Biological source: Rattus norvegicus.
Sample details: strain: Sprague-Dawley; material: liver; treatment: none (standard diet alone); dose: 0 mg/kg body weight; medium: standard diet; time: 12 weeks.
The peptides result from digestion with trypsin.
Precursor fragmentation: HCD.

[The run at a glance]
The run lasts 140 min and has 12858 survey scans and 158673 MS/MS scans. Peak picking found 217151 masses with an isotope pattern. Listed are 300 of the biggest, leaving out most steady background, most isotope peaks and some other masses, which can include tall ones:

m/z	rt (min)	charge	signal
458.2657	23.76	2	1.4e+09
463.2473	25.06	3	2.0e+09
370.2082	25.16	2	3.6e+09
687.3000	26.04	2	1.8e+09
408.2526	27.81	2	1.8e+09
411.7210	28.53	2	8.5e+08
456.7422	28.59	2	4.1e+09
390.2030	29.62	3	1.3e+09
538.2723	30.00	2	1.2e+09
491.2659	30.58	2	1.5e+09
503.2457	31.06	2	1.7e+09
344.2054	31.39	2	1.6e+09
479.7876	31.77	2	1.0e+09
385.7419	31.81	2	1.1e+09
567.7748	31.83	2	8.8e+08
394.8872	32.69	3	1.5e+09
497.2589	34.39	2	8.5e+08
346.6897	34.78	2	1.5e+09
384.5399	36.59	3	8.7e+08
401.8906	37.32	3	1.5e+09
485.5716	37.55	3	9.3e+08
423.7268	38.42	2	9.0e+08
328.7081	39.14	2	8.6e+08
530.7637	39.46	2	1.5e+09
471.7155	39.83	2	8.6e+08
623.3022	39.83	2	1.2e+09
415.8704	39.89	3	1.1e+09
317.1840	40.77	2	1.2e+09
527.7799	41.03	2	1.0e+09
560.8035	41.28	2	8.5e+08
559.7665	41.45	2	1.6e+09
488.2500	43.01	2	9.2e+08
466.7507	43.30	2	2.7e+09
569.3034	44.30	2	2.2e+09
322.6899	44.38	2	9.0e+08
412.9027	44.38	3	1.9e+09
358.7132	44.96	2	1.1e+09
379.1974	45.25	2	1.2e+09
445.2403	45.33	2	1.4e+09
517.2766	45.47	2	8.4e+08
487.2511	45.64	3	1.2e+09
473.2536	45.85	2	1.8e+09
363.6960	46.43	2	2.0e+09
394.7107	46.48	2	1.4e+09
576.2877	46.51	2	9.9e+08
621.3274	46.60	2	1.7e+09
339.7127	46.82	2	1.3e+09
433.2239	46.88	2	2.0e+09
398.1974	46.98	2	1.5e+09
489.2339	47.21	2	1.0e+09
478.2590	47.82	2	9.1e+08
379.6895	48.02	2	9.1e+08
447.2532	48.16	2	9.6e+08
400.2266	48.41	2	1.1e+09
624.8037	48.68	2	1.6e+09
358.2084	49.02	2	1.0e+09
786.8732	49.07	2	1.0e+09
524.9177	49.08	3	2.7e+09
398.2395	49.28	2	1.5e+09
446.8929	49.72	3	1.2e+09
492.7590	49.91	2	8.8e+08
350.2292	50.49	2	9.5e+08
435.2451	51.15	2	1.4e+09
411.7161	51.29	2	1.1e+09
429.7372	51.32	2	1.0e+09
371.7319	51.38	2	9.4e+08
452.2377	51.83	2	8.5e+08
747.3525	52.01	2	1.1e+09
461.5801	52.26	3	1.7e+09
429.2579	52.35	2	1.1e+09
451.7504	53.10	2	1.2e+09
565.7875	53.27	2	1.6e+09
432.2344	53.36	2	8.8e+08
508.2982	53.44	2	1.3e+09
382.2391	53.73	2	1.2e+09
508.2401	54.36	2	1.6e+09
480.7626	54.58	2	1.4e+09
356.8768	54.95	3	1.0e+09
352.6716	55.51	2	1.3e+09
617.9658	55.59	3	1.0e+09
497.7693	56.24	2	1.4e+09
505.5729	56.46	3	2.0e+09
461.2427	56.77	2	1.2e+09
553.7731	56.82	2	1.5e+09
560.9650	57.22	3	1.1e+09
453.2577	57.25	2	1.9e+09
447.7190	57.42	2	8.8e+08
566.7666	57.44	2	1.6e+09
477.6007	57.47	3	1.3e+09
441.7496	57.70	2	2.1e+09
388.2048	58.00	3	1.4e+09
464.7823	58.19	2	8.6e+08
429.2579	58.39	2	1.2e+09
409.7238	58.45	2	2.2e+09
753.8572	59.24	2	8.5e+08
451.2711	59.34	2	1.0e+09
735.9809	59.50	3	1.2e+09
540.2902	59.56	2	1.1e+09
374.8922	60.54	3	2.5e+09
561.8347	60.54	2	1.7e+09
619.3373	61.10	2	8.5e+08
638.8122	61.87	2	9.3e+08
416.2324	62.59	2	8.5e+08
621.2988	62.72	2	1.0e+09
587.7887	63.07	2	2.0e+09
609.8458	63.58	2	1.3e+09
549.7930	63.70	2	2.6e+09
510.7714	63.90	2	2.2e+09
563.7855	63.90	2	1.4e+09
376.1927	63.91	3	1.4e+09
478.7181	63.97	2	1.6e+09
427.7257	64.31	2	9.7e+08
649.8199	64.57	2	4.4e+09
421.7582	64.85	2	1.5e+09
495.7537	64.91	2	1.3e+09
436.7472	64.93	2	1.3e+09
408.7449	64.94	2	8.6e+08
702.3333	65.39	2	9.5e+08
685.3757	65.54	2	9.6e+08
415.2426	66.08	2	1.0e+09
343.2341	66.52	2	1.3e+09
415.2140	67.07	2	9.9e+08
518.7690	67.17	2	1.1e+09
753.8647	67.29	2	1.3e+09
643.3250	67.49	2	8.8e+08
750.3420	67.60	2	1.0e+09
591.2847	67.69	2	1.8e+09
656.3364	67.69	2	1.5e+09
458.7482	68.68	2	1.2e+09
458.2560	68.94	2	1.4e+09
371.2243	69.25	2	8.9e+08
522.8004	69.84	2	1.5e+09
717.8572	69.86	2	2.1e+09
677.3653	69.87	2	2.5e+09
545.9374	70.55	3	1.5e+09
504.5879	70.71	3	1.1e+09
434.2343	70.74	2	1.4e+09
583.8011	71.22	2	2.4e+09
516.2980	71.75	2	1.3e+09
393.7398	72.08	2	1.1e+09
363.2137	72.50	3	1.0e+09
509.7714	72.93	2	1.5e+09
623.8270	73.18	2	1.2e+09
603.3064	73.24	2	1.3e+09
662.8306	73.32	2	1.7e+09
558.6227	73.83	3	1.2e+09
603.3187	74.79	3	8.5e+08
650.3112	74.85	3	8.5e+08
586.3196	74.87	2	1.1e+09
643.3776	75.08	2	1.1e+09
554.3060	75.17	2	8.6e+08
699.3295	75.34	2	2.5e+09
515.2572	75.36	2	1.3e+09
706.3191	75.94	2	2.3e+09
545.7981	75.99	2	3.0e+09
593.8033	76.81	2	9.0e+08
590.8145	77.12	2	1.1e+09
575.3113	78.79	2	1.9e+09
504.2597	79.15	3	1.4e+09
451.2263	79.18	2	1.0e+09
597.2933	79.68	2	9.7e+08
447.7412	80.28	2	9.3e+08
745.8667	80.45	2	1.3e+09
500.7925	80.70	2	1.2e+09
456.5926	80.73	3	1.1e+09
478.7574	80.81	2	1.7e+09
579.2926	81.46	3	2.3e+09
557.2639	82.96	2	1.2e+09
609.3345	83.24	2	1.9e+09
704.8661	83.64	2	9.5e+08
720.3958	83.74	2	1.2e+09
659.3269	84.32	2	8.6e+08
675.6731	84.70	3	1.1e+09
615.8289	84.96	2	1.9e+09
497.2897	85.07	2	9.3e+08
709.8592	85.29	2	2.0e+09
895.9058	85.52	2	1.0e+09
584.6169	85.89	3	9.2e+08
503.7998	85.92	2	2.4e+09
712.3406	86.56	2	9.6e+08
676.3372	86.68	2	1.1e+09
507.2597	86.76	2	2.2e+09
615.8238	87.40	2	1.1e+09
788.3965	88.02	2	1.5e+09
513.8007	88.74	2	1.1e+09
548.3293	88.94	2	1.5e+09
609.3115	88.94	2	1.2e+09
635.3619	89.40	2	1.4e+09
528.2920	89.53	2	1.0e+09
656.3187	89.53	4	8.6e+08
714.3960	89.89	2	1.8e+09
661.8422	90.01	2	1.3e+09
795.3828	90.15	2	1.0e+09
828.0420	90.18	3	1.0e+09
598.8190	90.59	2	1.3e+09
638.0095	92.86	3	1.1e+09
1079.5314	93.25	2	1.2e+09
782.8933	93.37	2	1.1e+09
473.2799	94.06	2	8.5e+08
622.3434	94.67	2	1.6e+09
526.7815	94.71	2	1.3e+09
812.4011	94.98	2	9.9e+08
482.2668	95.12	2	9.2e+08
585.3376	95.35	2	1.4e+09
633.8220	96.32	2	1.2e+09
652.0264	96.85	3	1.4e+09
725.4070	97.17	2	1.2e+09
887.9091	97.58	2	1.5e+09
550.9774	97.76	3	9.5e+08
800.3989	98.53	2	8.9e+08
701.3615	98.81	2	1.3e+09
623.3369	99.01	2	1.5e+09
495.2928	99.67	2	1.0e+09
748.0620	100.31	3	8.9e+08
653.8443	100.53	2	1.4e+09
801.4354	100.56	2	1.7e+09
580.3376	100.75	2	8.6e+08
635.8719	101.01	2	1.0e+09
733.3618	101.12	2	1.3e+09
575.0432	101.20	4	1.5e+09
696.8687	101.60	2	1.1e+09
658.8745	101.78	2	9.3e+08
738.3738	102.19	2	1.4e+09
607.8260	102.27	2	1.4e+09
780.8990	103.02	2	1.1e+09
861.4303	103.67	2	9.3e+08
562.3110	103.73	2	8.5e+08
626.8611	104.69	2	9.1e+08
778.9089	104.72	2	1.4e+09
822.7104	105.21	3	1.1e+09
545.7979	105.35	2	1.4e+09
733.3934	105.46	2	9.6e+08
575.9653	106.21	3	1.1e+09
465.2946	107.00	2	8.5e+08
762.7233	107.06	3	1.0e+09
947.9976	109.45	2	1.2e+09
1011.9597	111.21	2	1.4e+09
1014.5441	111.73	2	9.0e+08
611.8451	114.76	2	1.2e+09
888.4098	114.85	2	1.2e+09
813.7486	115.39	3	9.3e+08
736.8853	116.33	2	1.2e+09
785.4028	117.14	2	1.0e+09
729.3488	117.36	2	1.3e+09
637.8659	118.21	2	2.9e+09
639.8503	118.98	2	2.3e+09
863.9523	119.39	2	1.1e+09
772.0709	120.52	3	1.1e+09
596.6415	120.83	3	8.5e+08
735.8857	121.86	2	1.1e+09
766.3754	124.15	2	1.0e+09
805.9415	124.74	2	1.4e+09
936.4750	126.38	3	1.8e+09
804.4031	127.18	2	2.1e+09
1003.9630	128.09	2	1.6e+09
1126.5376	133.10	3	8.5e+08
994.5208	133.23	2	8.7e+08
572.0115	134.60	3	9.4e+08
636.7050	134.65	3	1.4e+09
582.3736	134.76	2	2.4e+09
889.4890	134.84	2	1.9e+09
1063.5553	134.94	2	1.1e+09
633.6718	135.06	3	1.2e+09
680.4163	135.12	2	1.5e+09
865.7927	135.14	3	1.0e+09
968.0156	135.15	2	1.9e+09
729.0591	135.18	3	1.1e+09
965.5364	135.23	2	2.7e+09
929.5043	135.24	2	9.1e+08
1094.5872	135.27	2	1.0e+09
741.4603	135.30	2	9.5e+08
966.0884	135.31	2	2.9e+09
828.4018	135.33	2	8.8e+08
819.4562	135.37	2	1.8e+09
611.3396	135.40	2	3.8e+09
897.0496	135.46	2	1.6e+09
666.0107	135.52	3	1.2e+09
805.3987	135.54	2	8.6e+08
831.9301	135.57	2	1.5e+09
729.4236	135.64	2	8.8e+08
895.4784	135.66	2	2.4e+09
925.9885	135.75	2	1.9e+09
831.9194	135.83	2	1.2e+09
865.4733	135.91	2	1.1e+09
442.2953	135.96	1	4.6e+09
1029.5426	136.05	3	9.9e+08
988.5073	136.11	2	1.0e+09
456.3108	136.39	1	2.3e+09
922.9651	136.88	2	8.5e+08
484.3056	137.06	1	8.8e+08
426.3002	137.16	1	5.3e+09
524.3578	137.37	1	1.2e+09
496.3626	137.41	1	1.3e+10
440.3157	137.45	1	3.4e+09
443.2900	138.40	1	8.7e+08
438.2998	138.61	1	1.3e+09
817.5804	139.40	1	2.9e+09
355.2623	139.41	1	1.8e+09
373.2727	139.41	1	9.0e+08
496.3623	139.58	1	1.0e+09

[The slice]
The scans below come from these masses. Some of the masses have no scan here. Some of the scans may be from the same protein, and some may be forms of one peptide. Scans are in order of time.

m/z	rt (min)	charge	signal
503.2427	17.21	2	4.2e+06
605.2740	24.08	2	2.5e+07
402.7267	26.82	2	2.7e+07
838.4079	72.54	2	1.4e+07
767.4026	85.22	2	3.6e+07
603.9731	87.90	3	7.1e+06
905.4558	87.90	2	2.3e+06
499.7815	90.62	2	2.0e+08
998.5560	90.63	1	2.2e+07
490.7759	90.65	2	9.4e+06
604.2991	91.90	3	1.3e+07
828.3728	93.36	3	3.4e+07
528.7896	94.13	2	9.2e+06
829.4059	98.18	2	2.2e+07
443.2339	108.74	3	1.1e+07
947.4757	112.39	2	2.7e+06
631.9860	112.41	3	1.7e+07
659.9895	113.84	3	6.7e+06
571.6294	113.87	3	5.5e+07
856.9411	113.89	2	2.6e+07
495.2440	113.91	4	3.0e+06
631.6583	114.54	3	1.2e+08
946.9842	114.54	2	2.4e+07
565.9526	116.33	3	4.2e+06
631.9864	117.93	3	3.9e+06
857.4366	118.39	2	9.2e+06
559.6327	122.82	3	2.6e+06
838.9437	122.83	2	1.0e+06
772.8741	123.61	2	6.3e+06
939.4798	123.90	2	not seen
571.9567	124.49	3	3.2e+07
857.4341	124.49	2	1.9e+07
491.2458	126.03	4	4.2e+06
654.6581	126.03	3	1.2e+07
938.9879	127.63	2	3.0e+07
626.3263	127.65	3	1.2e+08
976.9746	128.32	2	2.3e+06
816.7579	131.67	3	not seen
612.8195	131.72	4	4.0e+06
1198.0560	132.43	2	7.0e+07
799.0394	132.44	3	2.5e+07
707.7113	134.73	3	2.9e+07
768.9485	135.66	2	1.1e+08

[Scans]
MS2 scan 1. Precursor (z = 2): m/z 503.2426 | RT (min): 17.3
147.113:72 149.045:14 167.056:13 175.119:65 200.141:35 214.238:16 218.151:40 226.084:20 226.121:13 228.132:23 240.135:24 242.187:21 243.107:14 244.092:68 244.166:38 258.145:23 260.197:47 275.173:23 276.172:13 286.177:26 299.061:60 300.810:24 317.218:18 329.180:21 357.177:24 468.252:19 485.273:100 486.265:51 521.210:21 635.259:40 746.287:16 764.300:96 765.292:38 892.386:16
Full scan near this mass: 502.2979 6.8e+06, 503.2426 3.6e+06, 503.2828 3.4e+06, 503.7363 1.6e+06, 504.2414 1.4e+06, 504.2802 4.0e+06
Candidates, best first:
1) IKENGEC(cam)R: high, 99%
Source protein: Major urinary protein (P02761)
Labelled peaks:
  485.273 b4
  764.300 y6
  175.119 y1
  635.259 y5
  242.187 b2
  521.210 y4
  468.252 b4-NH3
  892.386 y7
  746.287 y6-H2O

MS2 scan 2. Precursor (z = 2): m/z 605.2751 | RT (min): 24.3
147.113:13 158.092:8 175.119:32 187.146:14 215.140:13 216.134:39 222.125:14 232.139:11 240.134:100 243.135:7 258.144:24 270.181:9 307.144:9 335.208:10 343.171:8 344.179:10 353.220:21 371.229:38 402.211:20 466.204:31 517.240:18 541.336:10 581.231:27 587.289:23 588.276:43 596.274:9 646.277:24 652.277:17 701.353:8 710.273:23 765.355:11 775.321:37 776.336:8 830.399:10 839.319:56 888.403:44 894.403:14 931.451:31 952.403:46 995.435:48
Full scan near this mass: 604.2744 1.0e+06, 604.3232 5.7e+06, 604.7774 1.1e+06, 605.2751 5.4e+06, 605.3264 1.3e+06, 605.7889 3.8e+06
Candidates, best first:
1) EKIEEN(deam)GSM(ox)R: high, 99%
Source protein: Major urinary protein (P02761)
Labelled peaks:
  240.134 b2-H2O
  839.319 y7
  952.403 y8
  888.403 b8
  371.229 b3
  775.321 y7-CH4SO
  175.119 y1
  466.204 y4
  581.231 y5
  646.277 y6-CH4SO
  258.144 b2
  710.273 y6
  353.220 b3-H2O
  402.211 y4-CH4SO
  215.140 IE-CO internal
  596.274 p-H2O(2+)
  158.092 y1-NH3
  243.135 IE internal

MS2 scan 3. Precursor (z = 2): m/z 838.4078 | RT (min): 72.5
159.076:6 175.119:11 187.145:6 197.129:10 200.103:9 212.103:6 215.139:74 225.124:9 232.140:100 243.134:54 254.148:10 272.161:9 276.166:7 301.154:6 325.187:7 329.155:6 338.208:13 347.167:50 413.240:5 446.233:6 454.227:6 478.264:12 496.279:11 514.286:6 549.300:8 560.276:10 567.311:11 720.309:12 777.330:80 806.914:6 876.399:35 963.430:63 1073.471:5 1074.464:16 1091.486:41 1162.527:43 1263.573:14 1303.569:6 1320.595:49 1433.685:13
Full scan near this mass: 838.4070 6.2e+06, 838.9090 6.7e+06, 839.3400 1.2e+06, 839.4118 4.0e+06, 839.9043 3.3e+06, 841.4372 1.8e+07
Candidates, best first:
1) EILGTAQSVGC(cam)NVDGR: high, 99%
Source protein: Large ribosomal subunit protein uL11 (Rpl12, P23358)
Labelled peaks:
  232.140 y2
  777.330 y7
  215.139 a2
  963.430 y9
  243.134 b2
  347.167 y3
  1320.595 y13
  1162.527 y11
  1091.486 y10
  876.399 y8
  1074.464 y10-NH3
  1263.573 y12
  1433.685 y14
  338.208 b3-H2O
  720.309 y6
  496.279 b5-H2O
  175.119 y1
  567.311 b6-H2O
  254.148 LGT-H2O internal
  560.276 y5
  272.161 LGT internal
  225.124 b2-H2O
  200.103 AQ internal
  159.076 GT internal
  1303.569 y13-NH3
  446.233 y4
  329.155 y3-H2O
  514.286 b5
  1073.471 y10-H2O
  413.240 b4

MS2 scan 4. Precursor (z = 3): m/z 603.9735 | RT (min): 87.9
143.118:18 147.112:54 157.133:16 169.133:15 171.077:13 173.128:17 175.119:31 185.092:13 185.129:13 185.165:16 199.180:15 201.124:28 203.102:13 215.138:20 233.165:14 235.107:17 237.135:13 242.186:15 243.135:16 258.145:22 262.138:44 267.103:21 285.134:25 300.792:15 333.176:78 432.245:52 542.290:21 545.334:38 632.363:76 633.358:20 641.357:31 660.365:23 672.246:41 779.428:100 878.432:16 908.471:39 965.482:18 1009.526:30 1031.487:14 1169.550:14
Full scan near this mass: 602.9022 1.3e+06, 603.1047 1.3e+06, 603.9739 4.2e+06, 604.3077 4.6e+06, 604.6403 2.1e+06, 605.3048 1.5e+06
Candidates, best first:
1) IKENGVC(cam)TEFSLVADK: high, 99%
Source protein: a variant or close relative of Major urinary protein (P02761)
Labelled peaks:
  779.428 y7
  333.176 y3
  632.363 y6
  147.112 y1
  432.245 y4
  262.138 y2
  908.471 y8
  545.334 y5
  641.357 b6
  1009.526 y9
  201.124 SL internal
  258.145 KE internal
  542.290 b5
  235.107 FS internal
  173.128 SL-CO internal
  242.186 b2
  1031.487 b9
  1169.550 y10

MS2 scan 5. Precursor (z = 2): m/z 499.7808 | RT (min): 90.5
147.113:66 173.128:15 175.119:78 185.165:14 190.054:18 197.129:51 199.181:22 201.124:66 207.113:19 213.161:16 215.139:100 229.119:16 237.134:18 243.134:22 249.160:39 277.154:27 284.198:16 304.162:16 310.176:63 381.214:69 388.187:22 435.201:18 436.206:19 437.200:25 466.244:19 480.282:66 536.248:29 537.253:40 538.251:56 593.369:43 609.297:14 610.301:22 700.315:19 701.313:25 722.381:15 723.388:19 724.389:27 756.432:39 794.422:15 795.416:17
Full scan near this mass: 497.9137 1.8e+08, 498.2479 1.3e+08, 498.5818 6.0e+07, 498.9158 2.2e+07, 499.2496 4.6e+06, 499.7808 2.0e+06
Candidates, best first:
1) ELYLVAYK: high, 99%
Source protein: Major urinary protein (P02761)
Labelled peaks:
  215.139 a2
  381.214 y3
  480.282 y4
  147.113 y1
  310.176 y2
  593.369 y5
  756.432 y6
  388.187 b3-H2O
  243.134 b2
  284.198 LVA internal

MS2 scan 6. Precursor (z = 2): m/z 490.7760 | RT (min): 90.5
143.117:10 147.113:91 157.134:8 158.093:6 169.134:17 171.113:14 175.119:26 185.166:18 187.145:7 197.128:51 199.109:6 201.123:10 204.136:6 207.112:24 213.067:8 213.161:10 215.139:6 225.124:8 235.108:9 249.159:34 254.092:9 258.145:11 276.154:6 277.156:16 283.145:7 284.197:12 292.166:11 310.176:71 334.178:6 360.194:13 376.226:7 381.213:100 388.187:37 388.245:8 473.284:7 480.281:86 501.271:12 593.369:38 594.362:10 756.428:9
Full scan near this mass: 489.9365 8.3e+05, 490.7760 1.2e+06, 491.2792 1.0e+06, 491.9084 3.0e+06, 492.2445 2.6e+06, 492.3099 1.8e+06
Relative to scan 5, this peptide measures about 18.01 Da lighter. Shared peaks include that scan's y1, y2, y3, y4, y5 and y6. Shifted by that mass: that scan's b2 to 225.124.
Candidates, best first:
1) (pyro)-ELYLVAYK: medium, 75%
Source protein: Major urinary protein (P02761), if the peptide is right
Labelled peaks:
  381.213 y3
  147.113 y1
  480.281 y4
  310.176 y2
  197.128 a2
  593.369 y5
  388.187 b3
  249.159 LY-CO internal
  207.112 b2-H2O
  185.166 LV-CO internal
  277.156 LY internal
  171.113 VA internal
  360.194 a3
  501.271 b4
  284.197 LVA internal
  292.166 y2-H2O
  213.161 LV internal
  143.117 VA-CO internal
  235.108 AY internal
  756.428 y6
  225.124 b2
  376.226 YLV internal
  334.178 VAY internal

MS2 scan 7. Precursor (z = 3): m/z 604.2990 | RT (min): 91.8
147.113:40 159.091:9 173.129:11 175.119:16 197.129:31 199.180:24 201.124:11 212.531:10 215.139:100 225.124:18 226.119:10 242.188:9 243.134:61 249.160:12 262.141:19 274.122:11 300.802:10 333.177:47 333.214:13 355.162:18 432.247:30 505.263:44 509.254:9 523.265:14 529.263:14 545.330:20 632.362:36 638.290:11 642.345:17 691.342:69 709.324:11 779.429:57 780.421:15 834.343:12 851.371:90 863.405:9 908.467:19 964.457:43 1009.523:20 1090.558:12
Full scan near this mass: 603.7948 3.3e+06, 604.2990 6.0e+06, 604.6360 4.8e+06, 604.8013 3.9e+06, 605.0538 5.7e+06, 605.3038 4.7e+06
Relative to scan 4, the neutral mass is about 0.98 Da heavier. Shared peaks include scan 4's y2, y3, y4, y5, y6, y7, y8 and y9. Shifted by that mass: scan 4's b6 to 642.345.
Candidates, best first:
1) IKEN(deam)GVC(cam)TEFSLVADK: fairly high, 90%
Source protein: a variant or close relative of Major urinary protein (P02761)
Labelled peaks:
  779.429 y7
  333.177 y3
  505.263 y9(2+)
  147.113 y1
  632.362 y6
  432.247 y4
  1009.523 y9
  545.330 y5
  908.467 y8
  262.141 y2
  642.345 b6
  242.188 b2

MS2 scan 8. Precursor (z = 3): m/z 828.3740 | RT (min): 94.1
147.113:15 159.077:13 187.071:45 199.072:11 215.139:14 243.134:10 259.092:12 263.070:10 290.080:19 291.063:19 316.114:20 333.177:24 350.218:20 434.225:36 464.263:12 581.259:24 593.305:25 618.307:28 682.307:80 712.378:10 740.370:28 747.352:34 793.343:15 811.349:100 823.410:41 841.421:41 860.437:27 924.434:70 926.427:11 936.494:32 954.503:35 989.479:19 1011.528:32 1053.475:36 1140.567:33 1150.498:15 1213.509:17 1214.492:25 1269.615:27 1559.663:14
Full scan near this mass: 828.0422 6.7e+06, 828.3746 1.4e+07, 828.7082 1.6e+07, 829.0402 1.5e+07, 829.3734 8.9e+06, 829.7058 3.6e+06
Candidates, best first: unidentified
Several fragments fit a peptide of similar m/z: VIHNEFTLGEEC(cam)ELETM(ox)TGEK (3+, m/z 828.04): y1 147.113, y3 333.177, b3 350.218, y4 434.225, b4 464.263, y5 581.259, b5 593.305, y6 682.307, b6 740.370, y7 811.349, b7 841.421, y8 924.434, b8 954.503, b9 1011.528, y9 1053.475, b10 1140.567, y10 1213.509, b11 1269.615

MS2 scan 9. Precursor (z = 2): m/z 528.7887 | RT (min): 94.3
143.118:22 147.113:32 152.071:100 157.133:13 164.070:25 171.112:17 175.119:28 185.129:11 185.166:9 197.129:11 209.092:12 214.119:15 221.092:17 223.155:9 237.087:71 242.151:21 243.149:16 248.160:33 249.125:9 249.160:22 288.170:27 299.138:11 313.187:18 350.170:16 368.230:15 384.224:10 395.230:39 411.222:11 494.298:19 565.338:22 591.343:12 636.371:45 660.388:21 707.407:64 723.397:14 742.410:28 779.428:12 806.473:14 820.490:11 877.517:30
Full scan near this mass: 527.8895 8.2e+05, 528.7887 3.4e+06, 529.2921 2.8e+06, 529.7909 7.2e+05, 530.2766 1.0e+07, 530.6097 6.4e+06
Candidates, best first:
1) YSVAYKTPK: high, 98%
Source protein: a variant or close relative of Major urinary protein (P02761)
Labelled peaks:
  707.407 y6
  636.371 y5
  395.230 y7-NH3(2+)
  147.113 y1
  350.170 b3
  806.473 y7

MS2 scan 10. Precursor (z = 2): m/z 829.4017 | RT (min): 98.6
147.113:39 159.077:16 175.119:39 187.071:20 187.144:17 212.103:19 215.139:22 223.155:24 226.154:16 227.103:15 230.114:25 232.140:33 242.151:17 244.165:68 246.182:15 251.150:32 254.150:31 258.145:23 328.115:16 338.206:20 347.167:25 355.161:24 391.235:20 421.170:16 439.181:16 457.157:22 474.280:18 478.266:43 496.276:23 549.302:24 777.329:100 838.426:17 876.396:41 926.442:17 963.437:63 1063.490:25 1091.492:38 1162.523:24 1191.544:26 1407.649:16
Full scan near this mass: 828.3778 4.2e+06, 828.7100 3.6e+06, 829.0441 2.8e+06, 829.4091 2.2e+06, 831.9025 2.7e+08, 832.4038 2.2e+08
Compared with scan 3, this peptide measures about 18.01 Da lighter. Recurring here: that scan's y1, y2, y3, y7, y8, y9, y10 and y11. Moved by the same mass: that scan's b5 to 496.276.
Candidates, best first:
1) (pyro)-EILGTAQSVGC(cam)NVDGR: medium, 75%
Source protein: Large ribosomal subunit protein uL11 (Rpl12, P23358), if the peptide is right
Labelled peaks:
  777.329 y7
  963.437 y9
  478.266 b5-H2O
  876.396 y8
  175.119 y1
  1091.492 y10
  232.140 y2
  347.167 y3
  230.114 GTA internal
  549.302 b6-H2O
  1162.523 y11
  496.276 b5
  338.206 b3
  212.103 GTA-H2O internal
  159.077 GT internal

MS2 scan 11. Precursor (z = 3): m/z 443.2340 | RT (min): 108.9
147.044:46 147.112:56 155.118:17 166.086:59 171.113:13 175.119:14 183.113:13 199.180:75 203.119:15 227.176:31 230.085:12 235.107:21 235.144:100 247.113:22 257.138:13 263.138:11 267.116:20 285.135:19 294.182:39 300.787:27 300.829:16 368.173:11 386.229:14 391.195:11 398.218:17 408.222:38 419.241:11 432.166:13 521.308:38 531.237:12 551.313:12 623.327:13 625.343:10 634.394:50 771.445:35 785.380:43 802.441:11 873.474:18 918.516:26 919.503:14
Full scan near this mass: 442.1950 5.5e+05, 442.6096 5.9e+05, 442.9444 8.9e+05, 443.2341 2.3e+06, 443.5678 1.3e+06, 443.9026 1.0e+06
Candidates, best first:
1) YVM(ox)FHLINFK: high, 99%
Source protein: Major urinary protein (P02761)
Labelled peaks:
  235.144 a2
  199.180 LI-CO internal
  147.112 y1
  634.394 y5
  294.182 y2
  521.308 y4
  408.222 y3
  771.445 y6
  227.176 LI internal
  918.516 y7
  247.113 VM(ox) internal
  285.135 FH internal
  398.218 FHL internal
  386.229 y6(2+)
  257.138 FH-CO internal
  432.166 M(ox)FH internal
  531.237 VM(ox)FH internal
  391.195 y3-NH3
  263.138 b2

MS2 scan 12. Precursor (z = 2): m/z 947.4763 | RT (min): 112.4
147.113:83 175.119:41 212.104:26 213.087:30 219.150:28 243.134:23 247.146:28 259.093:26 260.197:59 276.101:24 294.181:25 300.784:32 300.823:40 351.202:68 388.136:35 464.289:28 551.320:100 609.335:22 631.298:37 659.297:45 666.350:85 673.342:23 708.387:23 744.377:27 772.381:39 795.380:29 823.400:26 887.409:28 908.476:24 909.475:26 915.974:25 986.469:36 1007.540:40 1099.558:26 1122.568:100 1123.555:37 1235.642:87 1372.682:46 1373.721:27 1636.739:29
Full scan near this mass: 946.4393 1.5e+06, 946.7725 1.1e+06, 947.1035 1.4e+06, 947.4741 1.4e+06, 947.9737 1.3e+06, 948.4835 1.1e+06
Candidates, best first:
1) VFM(ox)QHIDVLEN(deam)SLGFK: high, 98%
Source protein: Major urinary protein (P02761)
Labelled peaks:
  551.320 y5
  1122.568 y10
  1235.642 y11
  666.350 y6
  147.113 y1
  351.202 y3
  659.297 b5
  1007.540 y9
  772.381 b6
  631.298 a5
  986.469 b8
  795.380 y7
  247.146 b2
  219.150 a2
  887.409 b7
  464.289 y4
  909.475 y8 13C
  1099.558 b9
  294.181 y2
  276.101 M(ox)Q internal
  908.476 y8
  243.134 LE internal
  708.387 b6-CH4SO

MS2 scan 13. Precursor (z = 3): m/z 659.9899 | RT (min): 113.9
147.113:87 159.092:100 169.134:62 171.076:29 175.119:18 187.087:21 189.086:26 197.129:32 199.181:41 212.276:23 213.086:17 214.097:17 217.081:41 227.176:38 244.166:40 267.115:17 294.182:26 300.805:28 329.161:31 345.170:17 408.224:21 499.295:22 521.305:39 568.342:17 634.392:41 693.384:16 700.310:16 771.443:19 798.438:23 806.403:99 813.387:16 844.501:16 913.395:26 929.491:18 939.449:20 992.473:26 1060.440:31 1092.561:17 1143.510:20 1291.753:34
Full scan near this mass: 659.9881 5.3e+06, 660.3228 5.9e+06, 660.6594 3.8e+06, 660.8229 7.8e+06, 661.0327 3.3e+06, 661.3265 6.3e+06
Compared with scan 11, this peptide measures about 650.27 Da heavier. The peaks in common include scan 11's y1, y2, y3, y4, y5 and y6. Shifted by that mass: that scan's b2 to 913.395 (b7 here).
Candidates, best first:
1) TDYDRYVM(ox)FHLINFK: high, 99%
Source protein: Major urinary protein (P02761)
Labelled peaks:
  147.113 y1
  217.081 b2
  634.392 y5
  521.305 y4
  1060.440 b8
  294.182 y2
  913.395 b7
  189.086 a2
  408.224 y3
  1143.510 b9-CH4SO
  771.443 y6

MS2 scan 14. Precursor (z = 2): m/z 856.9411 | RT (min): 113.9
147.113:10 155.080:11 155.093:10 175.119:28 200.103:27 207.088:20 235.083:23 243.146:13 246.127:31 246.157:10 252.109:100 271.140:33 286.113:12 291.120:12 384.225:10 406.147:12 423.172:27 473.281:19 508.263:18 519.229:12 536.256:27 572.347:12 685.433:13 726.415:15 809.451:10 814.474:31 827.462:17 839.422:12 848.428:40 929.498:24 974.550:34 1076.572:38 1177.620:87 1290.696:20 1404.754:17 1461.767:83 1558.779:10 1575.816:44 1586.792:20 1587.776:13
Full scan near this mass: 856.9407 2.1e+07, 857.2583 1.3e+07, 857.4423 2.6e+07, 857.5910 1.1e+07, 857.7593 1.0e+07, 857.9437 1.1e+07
Candidates, best first:
1) HNGNITFDEIVNIAR: high, 99%
Source protein: Large ribosomal subunit protein uL11 (Rpl12, P23358)
Labelled peaks:
  252.109 b2
  1177.620 y10
  1461.767 y13
  1575.816 y14
  848.428 p-NH3(2+)
  1076.572 y9
  814.474 y7
  175.119 y1
  423.172 b4
  536.256 b5
  929.498 y8
  235.083 b2-NH3
  1290.696 y11
  473.281 y4
  508.263 a5
  1404.754 y12
  685.433 y6
  572.347 y5
  291.120 b3-H2O
  519.229 b5-NH3
  406.147 b4-NH3
  286.113 NGN internal
  246.157 y2
  1558.779 y14-NH3

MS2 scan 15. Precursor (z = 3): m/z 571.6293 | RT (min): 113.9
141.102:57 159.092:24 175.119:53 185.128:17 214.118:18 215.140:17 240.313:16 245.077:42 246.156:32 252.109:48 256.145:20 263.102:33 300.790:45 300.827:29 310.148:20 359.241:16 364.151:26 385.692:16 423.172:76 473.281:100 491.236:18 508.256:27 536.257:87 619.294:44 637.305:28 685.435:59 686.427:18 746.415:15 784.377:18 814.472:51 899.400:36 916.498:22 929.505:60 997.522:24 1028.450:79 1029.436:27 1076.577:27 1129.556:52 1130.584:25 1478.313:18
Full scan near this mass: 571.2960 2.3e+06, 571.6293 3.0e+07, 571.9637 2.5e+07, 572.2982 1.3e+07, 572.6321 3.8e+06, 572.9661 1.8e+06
Same neutral mass as scan 14, at another charge and at about the same time. Shared peaks include scan 14's b5, y1, y2, y4, y6, y7, y8 and y9.
Candidates, best first:
1) HNGNITFDEIVNIAR: high, 99%
Source protein: Large ribosomal subunit protein uL11 (Rpl12, P23358)
Labelled peaks:
  473.281 y4
  536.257 b5
  1028.450 b9
  423.172 b4
  929.505 y8
  685.435 y6
  175.119 y1
  814.472 y7
  252.109 b2
  619.294 b6-H2O
  245.077 DE internal
  899.400 b8
  263.102 FD internal
  246.156 y2
  637.305 b6
  1076.577 y9
  364.151 TFD internal
  310.148 b6-H2O(2+)
  214.118 VN internal
  784.377 b7
  185.128 IA internal
  215.140 IT internal
  359.241 y3

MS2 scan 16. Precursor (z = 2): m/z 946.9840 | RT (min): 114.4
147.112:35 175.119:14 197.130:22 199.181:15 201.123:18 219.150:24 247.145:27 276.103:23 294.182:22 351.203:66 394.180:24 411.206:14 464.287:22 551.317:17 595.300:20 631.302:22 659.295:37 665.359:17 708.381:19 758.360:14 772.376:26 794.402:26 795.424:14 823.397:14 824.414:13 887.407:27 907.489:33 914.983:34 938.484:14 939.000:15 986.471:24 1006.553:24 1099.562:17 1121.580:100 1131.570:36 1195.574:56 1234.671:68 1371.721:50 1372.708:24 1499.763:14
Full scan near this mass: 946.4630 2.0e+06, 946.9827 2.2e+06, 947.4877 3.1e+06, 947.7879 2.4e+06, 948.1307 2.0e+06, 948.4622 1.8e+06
Relative to scan 12, this peptide measures about 0.98 Da lighter. Recurring here: scan 12's b7, b8, b9, y1, y2, y3, y4 and y5. Moved by the same mass: that scan's y6 to 665.359, y7 to 794.402, y8 to 907.489, y9 to 1006.553, y10 to 1121.580.
Candidates, best first:
1) VFM(ox)QHIDVLENSLGFK: high, 99%
Source protein: Major urinary protein (P02761)
Labelled peaks:
  1121.580 y10
  1234.671 y11
  351.203 y3
  1371.721 y12
  659.295 b5
  147.112 y1
  914.983 p-CH4SO(2+)
  907.489 y8
  887.407 b7
  247.145 b2
  794.402 y7
  772.376 b6
  394.180 b3
  986.471 b8
  219.150 a2
  1006.553 y9
  276.103 M(ox)Q internal
  631.302 a5
  464.287 y4
  294.182 y2
  595.300 b5-CH4SO
  708.381 b6-CH4SO
  201.123 SL internal
  1099.562 b9
  665.359 y6
  551.317 y5
  1499.763 y13

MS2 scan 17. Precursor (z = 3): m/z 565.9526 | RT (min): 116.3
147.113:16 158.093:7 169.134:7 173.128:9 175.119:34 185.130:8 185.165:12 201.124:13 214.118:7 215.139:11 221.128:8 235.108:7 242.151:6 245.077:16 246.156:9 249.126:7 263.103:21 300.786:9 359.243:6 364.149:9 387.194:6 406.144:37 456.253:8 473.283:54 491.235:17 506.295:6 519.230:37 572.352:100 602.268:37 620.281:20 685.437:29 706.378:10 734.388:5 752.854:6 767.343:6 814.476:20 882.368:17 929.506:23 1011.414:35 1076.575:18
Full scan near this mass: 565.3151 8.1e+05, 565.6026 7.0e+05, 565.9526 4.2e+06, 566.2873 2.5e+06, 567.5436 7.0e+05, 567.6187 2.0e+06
Candidates, best first:
1) HNGN(-nh3)ITFDEIVNIAR: very low, 35%
2) HN(-nh3)GNITFDEIVNIAR: very low, 35%
Source protein: Large ribosomal subunit protein uL11 (Rpl12, P23358), if the peptide is right
Labelled peaks (best match):
  572.352 y5
  473.283 y4
  602.268 b6-H2O
  406.144 b4
  519.230 b5
  1011.414 b9
  175.119 y1
  685.437 y6
  929.506 y8
  263.103 FD internal
  814.476 y7
  620.281 b6
  1076.575 y9
  882.368 b8
  491.235 a5
  245.077 DE internal
  215.139 IT internal
  246.156 y2
  364.149 TFD internal
  185.130 IA internal
  221.128 TF-CO internal
  456.253 y4-NH3
  249.126 TF internal
  235.108 FD-CO internal
  214.118 VN internal
  158.093 y1-NH3
  767.343 b7
  359.243 y3
  752.854 b14-NH3(2+)

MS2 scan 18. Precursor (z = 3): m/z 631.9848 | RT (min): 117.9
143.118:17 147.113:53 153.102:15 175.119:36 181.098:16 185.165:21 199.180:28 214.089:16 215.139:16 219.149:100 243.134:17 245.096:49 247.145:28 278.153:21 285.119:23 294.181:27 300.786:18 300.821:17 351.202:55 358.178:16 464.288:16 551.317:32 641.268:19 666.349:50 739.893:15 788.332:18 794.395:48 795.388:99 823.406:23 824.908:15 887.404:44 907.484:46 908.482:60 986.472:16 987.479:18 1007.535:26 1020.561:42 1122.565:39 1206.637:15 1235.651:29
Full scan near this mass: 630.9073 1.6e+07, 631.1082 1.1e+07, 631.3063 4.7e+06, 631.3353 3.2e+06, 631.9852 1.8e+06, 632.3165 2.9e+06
The same neutral mass as scan 12, in a different charge state, but 6 min later. The peaks in common include that scan's y4, y5, y6, y7, y8, y9, y10 and y11.
Candidates, best first:
1) VFM(ox)QHIDVLEN(deam)SLGFK: high, 98%
Source protein: Major urinary protein (P02761)
Labelled peaks:
  219.149 a2
  795.388 y7
  908.482 y8
  351.202 y3
  147.113 y1
  666.349 y6
  887.404 b7
  1122.565 y10
  551.317 y5
  1235.651 y11
  247.145 b2
  294.181 y2
  1007.535 y9
  823.406 b7-CH4SO
  987.479 b8 13C
  243.134 LE internal
  215.139 LE-CO internal
  986.472 b8
  464.288 y4

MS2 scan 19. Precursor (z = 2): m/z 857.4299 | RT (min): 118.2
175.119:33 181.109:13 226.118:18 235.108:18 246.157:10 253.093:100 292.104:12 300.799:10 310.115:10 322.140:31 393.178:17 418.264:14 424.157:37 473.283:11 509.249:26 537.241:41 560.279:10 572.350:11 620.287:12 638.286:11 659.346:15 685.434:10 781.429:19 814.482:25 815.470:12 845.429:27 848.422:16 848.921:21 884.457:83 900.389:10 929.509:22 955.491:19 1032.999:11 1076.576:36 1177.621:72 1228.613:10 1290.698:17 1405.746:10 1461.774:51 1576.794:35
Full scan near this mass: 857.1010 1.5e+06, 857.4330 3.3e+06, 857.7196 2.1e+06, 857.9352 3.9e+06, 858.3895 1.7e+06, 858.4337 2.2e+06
Against scan 14, the neutral mass is about 0.98 Da heavier. The peaks in common include that scan's y5, y6, y7, y8, y9, y10, y11 and y13. Moved by the same mass: that scan's b2 to 253.093, b4 to 424.157, b5 to 537.241, y14 to 1576.794.
Candidates, best first:
1) HN(deam)GNITFDEIVNIAR: high, 99%
Source protein: Large ribosomal subunit protein uL11 (Rpl12, P23358)
Labelled peaks:
  253.093 b2
  1177.621 y10
  1461.774 y13
  537.241 b5
  424.157 b4
  1076.576 y9
  1576.794 y14
  175.119 y1
  509.249 a5
  814.482 y7
  929.509 y8
  848.921 p-NH3(2+)
  1290.698 y11
  393.178 b7(2+)
  848.422 p-H2O(2+)
  620.287 b6-H2O
  292.104 b3-H2O
  473.283 y4
  572.350 y5
  638.286 b6
  246.157 y2
  310.115 b3
  900.389 b8
  685.434 y6

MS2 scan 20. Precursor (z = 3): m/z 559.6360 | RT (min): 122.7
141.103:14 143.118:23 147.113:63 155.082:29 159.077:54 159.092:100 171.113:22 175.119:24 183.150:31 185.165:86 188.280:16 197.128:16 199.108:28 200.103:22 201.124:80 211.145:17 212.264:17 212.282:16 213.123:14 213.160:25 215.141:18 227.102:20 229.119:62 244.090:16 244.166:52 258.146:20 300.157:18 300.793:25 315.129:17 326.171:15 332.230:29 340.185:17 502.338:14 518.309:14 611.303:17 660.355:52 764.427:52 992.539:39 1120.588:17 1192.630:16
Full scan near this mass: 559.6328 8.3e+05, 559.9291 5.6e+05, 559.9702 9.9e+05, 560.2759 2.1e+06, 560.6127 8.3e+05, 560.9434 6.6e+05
Candidates, best first:
1) SAVEVAQDIFDAVGKK: high, 99%
Source protein: Dehydrogenase/reductase SDR family member 7B (Dhrs7b, Q5RJY4)
Labelled peaks:
  147.113 y1
  159.077 b2
  764.427 y7
  992.539 y9
  332.230 y3
  258.146 b3
  300.157 AVE internal
  315.129 AQD internal
  1120.588 y10
  502.338 y5

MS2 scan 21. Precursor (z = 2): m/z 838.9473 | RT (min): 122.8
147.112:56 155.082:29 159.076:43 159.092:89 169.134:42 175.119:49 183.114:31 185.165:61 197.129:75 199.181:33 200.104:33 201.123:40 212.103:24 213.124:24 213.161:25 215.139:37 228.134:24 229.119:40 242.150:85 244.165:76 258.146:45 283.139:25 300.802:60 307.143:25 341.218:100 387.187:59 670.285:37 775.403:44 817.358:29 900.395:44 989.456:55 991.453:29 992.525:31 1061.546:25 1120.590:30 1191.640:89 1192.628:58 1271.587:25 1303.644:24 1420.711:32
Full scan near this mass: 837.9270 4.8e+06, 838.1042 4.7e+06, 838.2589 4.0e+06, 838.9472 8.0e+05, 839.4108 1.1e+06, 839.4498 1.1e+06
Same neutral mass as scan 20, in a different charge state and at about the same time. The peaks in common include scan 20's b2, b3, y1, y9 and y10.
Candidates, best first:
1) SAVEVAQDIFDAVGKK: fairly high, 90%
Source protein: Dehydrogenase/reductase SDR family member 7B (Dhrs7b, Q5RJY4)
Labelled peaks:
  1191.640 y11
  387.187 b4
  147.112 y1
  258.146 b3
  159.076 b2
  992.525 y9
  1120.590 y10

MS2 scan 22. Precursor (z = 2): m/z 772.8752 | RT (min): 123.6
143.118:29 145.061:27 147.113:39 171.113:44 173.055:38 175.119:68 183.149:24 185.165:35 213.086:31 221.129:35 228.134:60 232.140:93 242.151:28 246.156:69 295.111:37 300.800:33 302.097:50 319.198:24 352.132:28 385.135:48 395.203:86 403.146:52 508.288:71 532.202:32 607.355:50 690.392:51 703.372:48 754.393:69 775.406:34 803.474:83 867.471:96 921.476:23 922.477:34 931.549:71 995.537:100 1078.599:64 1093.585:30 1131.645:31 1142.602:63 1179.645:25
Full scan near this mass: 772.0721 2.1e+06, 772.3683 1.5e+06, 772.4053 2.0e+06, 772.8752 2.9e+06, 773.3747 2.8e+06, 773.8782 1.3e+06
Candidates, best first:
1) N(deam)GETFQLM(ox)VLYGR: high, 99%
Source protein: Major urinary protein (P02761)
Labelled peaks:
  995.537 y8
  867.471 y7
  232.140 y2
  395.203 y3
  803.474 y7-CH4SO
  508.288 y4
  754.393 y6
  175.119 y1
  1078.599 y9-CH4SO
  1142.602 y9
  403.146 b4
  690.392 y6-CH4SO
  302.097 b3
  607.355 y5
  385.135 b4-H2O
  173.055 b2
  532.202 b5-H2O
  242.151 QL internal
  145.061 a2
  1179.645 y10-CH4SO

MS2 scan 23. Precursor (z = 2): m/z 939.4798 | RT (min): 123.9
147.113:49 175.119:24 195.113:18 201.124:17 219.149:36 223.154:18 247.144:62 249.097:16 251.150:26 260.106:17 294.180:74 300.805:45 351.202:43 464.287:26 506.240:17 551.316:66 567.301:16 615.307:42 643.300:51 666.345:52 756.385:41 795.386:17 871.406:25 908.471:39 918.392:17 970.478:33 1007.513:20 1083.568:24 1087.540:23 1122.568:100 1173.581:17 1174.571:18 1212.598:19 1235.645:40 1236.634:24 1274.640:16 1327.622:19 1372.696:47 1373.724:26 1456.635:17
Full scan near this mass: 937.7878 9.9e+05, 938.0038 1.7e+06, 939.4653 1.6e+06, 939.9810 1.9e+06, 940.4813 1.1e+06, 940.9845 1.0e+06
Compared with scan 18, the neutral mass is about 15.99 Da lighter. Shared peaks include scan 18's y3, y4, y5, y6, y7, y8, y10 and y11. Shifted by that mass: that scan's b7 to 871.406, b8 to 970.478.
Candidates, best first:
1) VFMQHIDVLEN(deam)SLGFK: high, 99%
Source protein: Major urinary protein (P02761)
Labelled peaks:
  1122.568 y10
  294.180 y2
  551.316 y5
  247.144 b2
  666.345 y6
  643.300 b5
  147.113 y1
  1372.696 y12
  351.202 y3
  615.307 a5
  756.385 b6
  1235.645 y11
  908.471 y8
  219.149 a2
  970.478 b8
  464.287 y4
  251.150 HI internal
  871.406 b7
  1083.568 b9
  1212.598 b10
  1327.622 b11
  223.154 HI-CO internal
  201.124 SL internal
  795.386 y7
  260.106 MQ internal
  506.240 b4

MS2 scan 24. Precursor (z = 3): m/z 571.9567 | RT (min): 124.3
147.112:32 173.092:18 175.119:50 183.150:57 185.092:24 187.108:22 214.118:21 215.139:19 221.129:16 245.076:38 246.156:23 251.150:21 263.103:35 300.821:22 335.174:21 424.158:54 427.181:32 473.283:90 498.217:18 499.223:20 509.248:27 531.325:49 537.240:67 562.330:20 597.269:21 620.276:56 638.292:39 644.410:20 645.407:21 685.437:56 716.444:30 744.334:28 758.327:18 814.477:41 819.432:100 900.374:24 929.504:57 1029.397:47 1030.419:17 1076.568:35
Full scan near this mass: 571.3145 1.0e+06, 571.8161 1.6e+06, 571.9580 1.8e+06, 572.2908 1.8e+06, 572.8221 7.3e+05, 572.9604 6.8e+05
The same neutral mass as scan 19, at another charge, but 6 min later. Shared peaks include that scan's b8, y1, y2, y4, y6, y7, y8 and y9.
Candidates, best first:
1) HN(deam)GNITFDEIVNIAR: fairly high, 85%
2) HNGN(deam)ITFDEIVNIAR: very low, 10%
Source protein: Large ribosomal subunit protein uL11 (Rpl12, P23358)
Labelled peaks (best match):
  473.283 y4
  537.240 b5
  929.504 y8
  620.276 b6-H2O
  685.437 y6
  424.158 b4
  175.119 y1
  814.477 y7
  638.292 b6
  245.076 DE internal
  1076.568 y9
  263.103 FD internal
  509.248 a5
  900.374 b8
  246.156 y2
  214.118 VN internal
  215.139 IT internal

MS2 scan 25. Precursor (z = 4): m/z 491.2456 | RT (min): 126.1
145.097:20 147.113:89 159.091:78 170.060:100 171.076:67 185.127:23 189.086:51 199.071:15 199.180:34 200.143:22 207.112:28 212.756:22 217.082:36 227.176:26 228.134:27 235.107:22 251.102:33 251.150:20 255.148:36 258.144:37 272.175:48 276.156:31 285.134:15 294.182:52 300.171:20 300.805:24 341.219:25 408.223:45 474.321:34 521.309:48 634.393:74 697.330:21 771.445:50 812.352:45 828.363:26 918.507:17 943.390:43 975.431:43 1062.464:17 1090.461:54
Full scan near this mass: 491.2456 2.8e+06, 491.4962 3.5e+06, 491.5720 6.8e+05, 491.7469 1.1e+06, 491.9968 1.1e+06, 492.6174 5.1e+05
Relative to scan 13, the neutral mass is about 15.99 Da lighter. Recurring here: scan 13's b2, y1, y2, y3, y4, y5 and y6.
Candidates, best first:
1) TDYDRYVMFHLINFK: high, 99%
Source protein: Major urinary protein (P02761)
Labelled peaks:
  147.113 y1
  634.393 y5
  294.182 y2
  189.086 a2
  771.445 y6
  521.309 y4
  408.223 y3
  217.082 b2
  341.219 LIN internal
  918.507 y7
  199.071 b2-H2O

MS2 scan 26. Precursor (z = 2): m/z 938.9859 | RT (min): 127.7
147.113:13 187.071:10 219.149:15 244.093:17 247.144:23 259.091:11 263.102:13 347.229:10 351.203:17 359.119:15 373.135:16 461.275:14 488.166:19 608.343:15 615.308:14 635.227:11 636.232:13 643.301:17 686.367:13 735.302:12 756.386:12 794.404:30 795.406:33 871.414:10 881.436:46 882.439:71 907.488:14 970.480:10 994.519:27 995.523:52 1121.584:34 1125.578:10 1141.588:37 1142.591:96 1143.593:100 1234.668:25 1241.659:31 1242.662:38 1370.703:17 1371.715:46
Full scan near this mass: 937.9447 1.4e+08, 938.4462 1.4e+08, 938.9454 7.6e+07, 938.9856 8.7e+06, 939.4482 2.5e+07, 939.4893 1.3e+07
Compared with scan 23, the neutral mass is about 0.99 Da lighter. Recurring here: that scan's b2, b5, b6, b7, b8, y1 and y3. Shifted by that mass: scan 23's y7 to 794.404, y8 to 907.488, y10 to 1121.584, y11 to 1234.668, y12 to 1371.715.
Candidates, best first:
1) VFMQHIDVLENSLGFK: high, 99%
Source protein: Major urinary protein (P02761)
Labelled peaks:
  1371.715 y12
  1121.584 y10
  794.404 y7
  1234.668 y11
  247.144 b2
  643.301 b5
  351.203 y3
  219.149 a2
  907.488 y8
  615.308 a5
  686.367 y12(2+)
  147.113 y1
  756.386 b6
  970.480 b8
  871.414 b7

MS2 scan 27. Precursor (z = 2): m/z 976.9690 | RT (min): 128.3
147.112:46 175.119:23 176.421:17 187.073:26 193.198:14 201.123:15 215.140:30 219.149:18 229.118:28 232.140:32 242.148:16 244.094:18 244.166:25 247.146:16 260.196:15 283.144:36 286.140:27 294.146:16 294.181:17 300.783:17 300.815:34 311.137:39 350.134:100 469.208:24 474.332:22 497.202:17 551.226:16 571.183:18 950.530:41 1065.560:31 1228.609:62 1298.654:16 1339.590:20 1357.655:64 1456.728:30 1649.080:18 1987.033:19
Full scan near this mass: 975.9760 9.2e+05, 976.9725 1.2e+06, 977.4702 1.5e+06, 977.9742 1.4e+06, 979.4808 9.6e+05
Candidates, best first:
1) GEYFVEYDGGNTFTILK: high, 99%
Source protein: Major urinary protein (P02761)
Labelled peaks:
  350.134 b3
  1357.655 y12
  1228.609 y11
  147.112 y1
  950.530 y9
  311.137 YF internal
  283.144 YF-CO internal
  1065.560 y10
  1456.728 y13
  215.140 TI internal
  229.118 VE internal
  187.073 b2
  469.208 a4
  474.332 y4
  219.149 FV-CO internal
  497.202 b4
  247.146 FV internal
  201.123 VE-CO internal
  260.196 y2

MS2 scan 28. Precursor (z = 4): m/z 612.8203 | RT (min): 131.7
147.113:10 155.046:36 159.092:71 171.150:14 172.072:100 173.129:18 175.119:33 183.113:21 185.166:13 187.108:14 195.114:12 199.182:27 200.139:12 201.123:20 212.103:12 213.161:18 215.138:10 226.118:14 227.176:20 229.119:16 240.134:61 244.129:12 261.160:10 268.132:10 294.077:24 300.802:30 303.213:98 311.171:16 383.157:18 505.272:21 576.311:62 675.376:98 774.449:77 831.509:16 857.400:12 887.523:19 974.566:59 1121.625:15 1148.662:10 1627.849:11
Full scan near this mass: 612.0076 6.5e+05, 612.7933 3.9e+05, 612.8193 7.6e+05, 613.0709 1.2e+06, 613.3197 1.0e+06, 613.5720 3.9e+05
Candidates, best first:
1) GNLDVDKLNGDWFSIVVASDKR: fairly high, 90%
Source protein: a variant or close relative of Major urinary protein (P02761)
Labelled peaks:
  172.072 b2
  303.213 y2
  675.376 y6
  774.449 y7
  159.092 imm W
  576.311 y5
  974.566 y9
  155.046 b2-NH3
  175.119 y1
  183.113 SI-H2O internal
  505.272 y4
  201.123 SI internal
  887.523 y8
  173.129 SI-CO internal
  213.161 IV internal
  383.157 b4-NH3
  229.119 LD internal
  1121.625 y10
  185.166 IV-CO internal
  244.129 DK internal
  268.132 b3-NH3

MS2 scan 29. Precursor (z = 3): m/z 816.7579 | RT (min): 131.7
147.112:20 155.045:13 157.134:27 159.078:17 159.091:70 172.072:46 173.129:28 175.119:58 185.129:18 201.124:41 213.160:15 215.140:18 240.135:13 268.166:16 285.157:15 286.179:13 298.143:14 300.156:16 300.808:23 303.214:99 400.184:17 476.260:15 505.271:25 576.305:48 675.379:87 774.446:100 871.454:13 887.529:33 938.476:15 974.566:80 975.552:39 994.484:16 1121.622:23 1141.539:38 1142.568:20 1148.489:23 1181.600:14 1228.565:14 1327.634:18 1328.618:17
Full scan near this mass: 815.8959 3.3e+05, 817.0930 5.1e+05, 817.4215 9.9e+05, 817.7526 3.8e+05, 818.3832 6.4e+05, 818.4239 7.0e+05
Same neutral mass as scan 28, at another charge and at about the same time. Shared peaks include that scan's y2, y4, y5, y6, y7, y8, y9 and y10.
Candidates, best first:
1) GNLDVDKLNGDWFSIVVASDKR: high, 99%
Source protein: a variant or close relative of Major urinary protein (P02761)
Labelled peaks:
  774.446 y7
  303.214 y2
  675.379 y6
  974.566 y9
  159.091 imm W
  175.119 y1
  576.305 y5
  172.072 b2
  201.124 SI internal
  1141.539 b11
  887.529 y8
  173.129 SI-CO internal
  505.271 y4
  1121.622 y10
  1327.634 b12
  159.078 AS internal
  400.184 b4
  285.157 b3
  213.160 IV internal
  155.045 b2-NH3

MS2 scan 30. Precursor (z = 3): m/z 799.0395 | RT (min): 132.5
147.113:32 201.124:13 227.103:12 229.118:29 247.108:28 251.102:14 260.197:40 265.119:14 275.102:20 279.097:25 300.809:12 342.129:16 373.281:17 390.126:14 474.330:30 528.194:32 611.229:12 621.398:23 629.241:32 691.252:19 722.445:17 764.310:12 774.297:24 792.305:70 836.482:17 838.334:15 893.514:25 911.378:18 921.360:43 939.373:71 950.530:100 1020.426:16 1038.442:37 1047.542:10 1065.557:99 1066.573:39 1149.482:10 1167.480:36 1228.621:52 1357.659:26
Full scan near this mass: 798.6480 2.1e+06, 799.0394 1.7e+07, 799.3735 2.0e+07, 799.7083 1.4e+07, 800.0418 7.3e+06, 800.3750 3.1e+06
Against scan 27, the neutral mass is about 442.17 Da heavier. Recurring here: scan 27's y1, y2, y4, y9, y10, y11 and y12. Moved by the same mass: that scan's b2 to 629.241 (b6 here), b3 to 792.305 (b7 here), b4 to 939.373 (b8 here).
Candidates, best first:
1) TPEDGEYFVEYDGGNTFTILK: high, 99%
Source protein: Major urinary protein (P02761)
Labelled peaks:
  950.530 y9
  1065.557 y10
  939.373 b8
  792.305 b7
  1228.621 y11
  921.360 b8-H2O
  260.197 y2
  1038.442 b9
  1167.480 b10
  147.113 y1
  528.194 PEDGE internal
  629.241 b6
  474.330 y4
  229.118 VE internal
  1357.659 y12
  279.097 YD internal
  893.514 y8
  774.297 b7-H2O
  621.398 y5
  911.378 a8
  722.445 y6
  836.482 y7
  373.281 y3
  1020.426 b9-H2O
  342.129 PED internal
  251.102 YD-CO internal
  201.124 VE-CO internal
  227.103 PE internal
  611.229 b6-H2O
  764.310 a7
  1047.542 y10-H2O
  1149.482 b10-H2O

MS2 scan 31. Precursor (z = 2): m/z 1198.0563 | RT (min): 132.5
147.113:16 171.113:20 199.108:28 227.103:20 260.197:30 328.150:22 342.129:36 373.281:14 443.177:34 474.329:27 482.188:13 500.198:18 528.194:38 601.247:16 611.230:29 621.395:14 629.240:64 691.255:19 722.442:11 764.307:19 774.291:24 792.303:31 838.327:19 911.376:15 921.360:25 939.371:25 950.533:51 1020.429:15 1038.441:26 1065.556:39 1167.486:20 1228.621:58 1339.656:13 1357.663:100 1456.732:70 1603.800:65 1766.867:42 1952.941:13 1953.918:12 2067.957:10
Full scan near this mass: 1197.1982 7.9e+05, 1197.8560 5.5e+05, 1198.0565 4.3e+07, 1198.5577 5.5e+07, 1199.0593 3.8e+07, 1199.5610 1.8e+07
Same neutral mass as scan 30, in a different charge state and at about the same time. The peaks in common include that scan's y3, y4, y5, y6, y9, y10, y11 and y12.
Candidates, best first:
1) TPEDGEYFVEYDGGNTFTILK: high, 99%
Source protein: Major urinary protein (P02761)
Labelled peaks:
  1357.663 y12
  1456.732 y13
  1603.800 y14
  629.240 b6
  1228.621 y11
  950.533 y9
  1766.867 y15
  1065.556 y10
  528.194 PEDGE internal
  342.129 PED internal
  443.177 b4
  792.303 b7
  260.197 y2
  611.230 b6-H2O
  199.108 b2
  474.329 y4
  1038.441 b9
  939.371 b8
  921.360 b8-H2O
  774.291 b7-H2O
  328.150 b3
  171.113 a2
  227.103 PE internal
  1167.486 b10
  764.307 a7
  691.255 PEDGEY internal
  500.198 b5
  601.247 a6
  147.113 y1
  1020.429 b9-H2O
  911.376 a8
  373.281 y3
  621.395 y5
  1952.941 y17
  1339.656 y12-H2O
  482.188 b5-H2O
  722.442 y6
  2067.957 y18

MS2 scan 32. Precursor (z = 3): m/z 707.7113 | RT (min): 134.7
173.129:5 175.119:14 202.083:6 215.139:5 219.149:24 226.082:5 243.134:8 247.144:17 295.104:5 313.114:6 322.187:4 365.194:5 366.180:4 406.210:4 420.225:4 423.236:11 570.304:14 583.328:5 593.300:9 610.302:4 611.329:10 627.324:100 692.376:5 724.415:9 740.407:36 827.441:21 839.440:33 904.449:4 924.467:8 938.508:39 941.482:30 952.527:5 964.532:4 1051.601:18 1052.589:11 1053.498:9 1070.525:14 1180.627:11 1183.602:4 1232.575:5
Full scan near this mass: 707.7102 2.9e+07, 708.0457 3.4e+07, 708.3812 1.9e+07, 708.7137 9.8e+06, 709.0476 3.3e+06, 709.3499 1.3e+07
Candidates, best first:
1) VFVQHIDVLENSLGFTFR: high, 99%
Source protein: a variant or close relative of Major urinary protein (P02761)
Labelled peaks:
  627.324 y5
  938.508 b8
  740.407 y6
  839.440 b7
  941.482 y8
  219.149 a2
  827.441 y7
  1051.601 b9
  247.144 b2
  1070.525 y9
  570.304 y4
  175.119 y1
  1180.627 b10
  423.236 y3
  611.329 b5
  724.415 b6
  1053.498 y9-NH3
  243.134 LE internal
  924.467 y8-NH3
  202.083 NS internal
  365.194 VQH internal
  215.139 LE-CO internal
  366.180 HID internal
  406.210 y3-NH3
  322.187 y2
  1183.602 y10
  610.302 y5-NH3
  420.225 b7(2+)

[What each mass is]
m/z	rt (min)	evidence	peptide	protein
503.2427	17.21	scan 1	IKENGEC(cam)R	Major urinary protein (P02761)
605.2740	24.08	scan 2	EKIEEN(deam)GSM(ox)R	Major urinary protein (P02761)
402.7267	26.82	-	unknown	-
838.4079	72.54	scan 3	EILGTAQSVGC(cam)NVDGR	Rpl12
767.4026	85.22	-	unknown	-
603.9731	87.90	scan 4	IKENGVC(cam)TEFSLVADK	a variant or close relative of Major urinary protein (P02761)
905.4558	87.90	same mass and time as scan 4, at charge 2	IKENGVC(cam)TEFSLVADK	a variant or close relative of Major urinary protein (P02761)
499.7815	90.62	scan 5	ELYLVAYK	Major urinary protein (P02761)
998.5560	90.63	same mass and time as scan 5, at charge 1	ELYLVAYK	Major urinary protein (P02761)
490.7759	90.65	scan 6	(pyro)-ELYLVAYK (uncertain)	Major urinary protein (P02761), if the peptide is right
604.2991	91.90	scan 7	IKEN(deam)GVC(cam)TEFSLVADK	a variant or close relative of Major urinary protein (P02761)
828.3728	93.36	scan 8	unknown	-
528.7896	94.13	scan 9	YSVAYKTPK	a variant or close relative of Major urinary protein (P02761)
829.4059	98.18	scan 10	(pyro)-EILGTAQSVGC(cam)NVDGR (uncertain)	Rpl12, if the peptide is right
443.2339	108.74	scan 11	YVM(ox)FHLINFK	Major urinary protein (P02761)
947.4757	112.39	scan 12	VFM(ox)QHIDVLEN(deam)SLGFK	Major urinary protein (P02761)
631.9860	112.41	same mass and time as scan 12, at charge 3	VFM(ox)QHIDVLEN(deam)SLGFK	Major urinary protein (P02761)
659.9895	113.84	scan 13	TDYDRYVM(ox)FHLINFK	Major urinary protein (P02761)
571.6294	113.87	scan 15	HNGNITFDEIVNIAR	Rpl12
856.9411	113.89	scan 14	HNGNITFDEIVNIAR	Rpl12
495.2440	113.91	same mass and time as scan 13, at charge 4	TDYDRYVM(ox)FHLINFK	Major urinary protein (P02761)
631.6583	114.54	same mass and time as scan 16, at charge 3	VFM(ox)QHIDVLENSLGFK	Major urinary protein (P02761)
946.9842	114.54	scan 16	VFM(ox)QHIDVLENSLGFK	Major urinary protein (P02761)
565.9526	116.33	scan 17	HNGN(-nh3)ITFDEIVNIAR (only a guess)	Rpl12, if the peptide is right
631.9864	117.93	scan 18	VFM(ox)QHIDVLEN(deam)SLGFK	Major urinary protein (P02761)
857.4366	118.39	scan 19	HN(deam)GNITFDEIVNIAR	Rpl12
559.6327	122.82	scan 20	SAVEVAQDIFDAVGKK	Dhrs7b
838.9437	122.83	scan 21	SAVEVAQDIFDAVGKK	Dhrs7b
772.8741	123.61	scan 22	N(deam)GETFQLM(ox)VLYGR	Major urinary protein (P02761)
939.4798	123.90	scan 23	VFMQHIDVLEN(deam)SLGFK	Major urinary protein (P02761)
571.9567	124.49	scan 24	HN(deam)GNITFDEIVNIAR (site uncertain)	Rpl12
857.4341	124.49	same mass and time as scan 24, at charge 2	HN(deam)GNITFDEIVNIAR (site uncertain)	Rpl12
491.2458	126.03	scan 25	TDYDRYVMFHLINFK	Major urinary protein (P02761)
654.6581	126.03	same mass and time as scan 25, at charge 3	TDYDRYVMFHLINFK	Major urinary protein (P02761)
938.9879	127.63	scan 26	VFMQHIDVLENSLGFK	Major urinary protein (P02761)
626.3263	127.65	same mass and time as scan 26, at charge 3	VFMQHIDVLENSLGFK	Major urinary protein (P02761)
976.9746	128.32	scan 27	GEYFVEYDGGNTFTILK	Major urinary protein (P02761)
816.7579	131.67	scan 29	GNLDVDKLNGDWFSIVVASDKR	a variant or close relative of Major urinary protein (P02761)
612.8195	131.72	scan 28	GNLDVDKLNGDWFSIVVASDKR	a variant or close relative of Major urinary protein (P02761)
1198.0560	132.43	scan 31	TPEDGEYFVEYDGGNTFTILK	Major urinary protein (P02761)
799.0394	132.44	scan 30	TPEDGEYFVEYDGGNTFTILK	Major urinary protein (P02761)
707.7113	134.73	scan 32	VFVQHIDVLENSLGFTFR	a variant or close relative of Major urinary protein (P02761)
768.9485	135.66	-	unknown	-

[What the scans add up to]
- Scans 1, 2, 4, 5, 7, 9, 11, 12, 13, 16, 18, 22, 23, 25, 26, 27, 28, 29, 30, 31 and 32: 13 peptides of Major urinary protein (P02761) or of its close relatives. Scan 6 may belong here too.
- Scans 3, 14, 15, 19 and 24: 2 peptides of Large ribosomal subunit protein uL11 (Rpl12, P23358). These scans cover residues 100-114 and 131-146 of its 165 residues. Scans 10 and 17 may belong here too.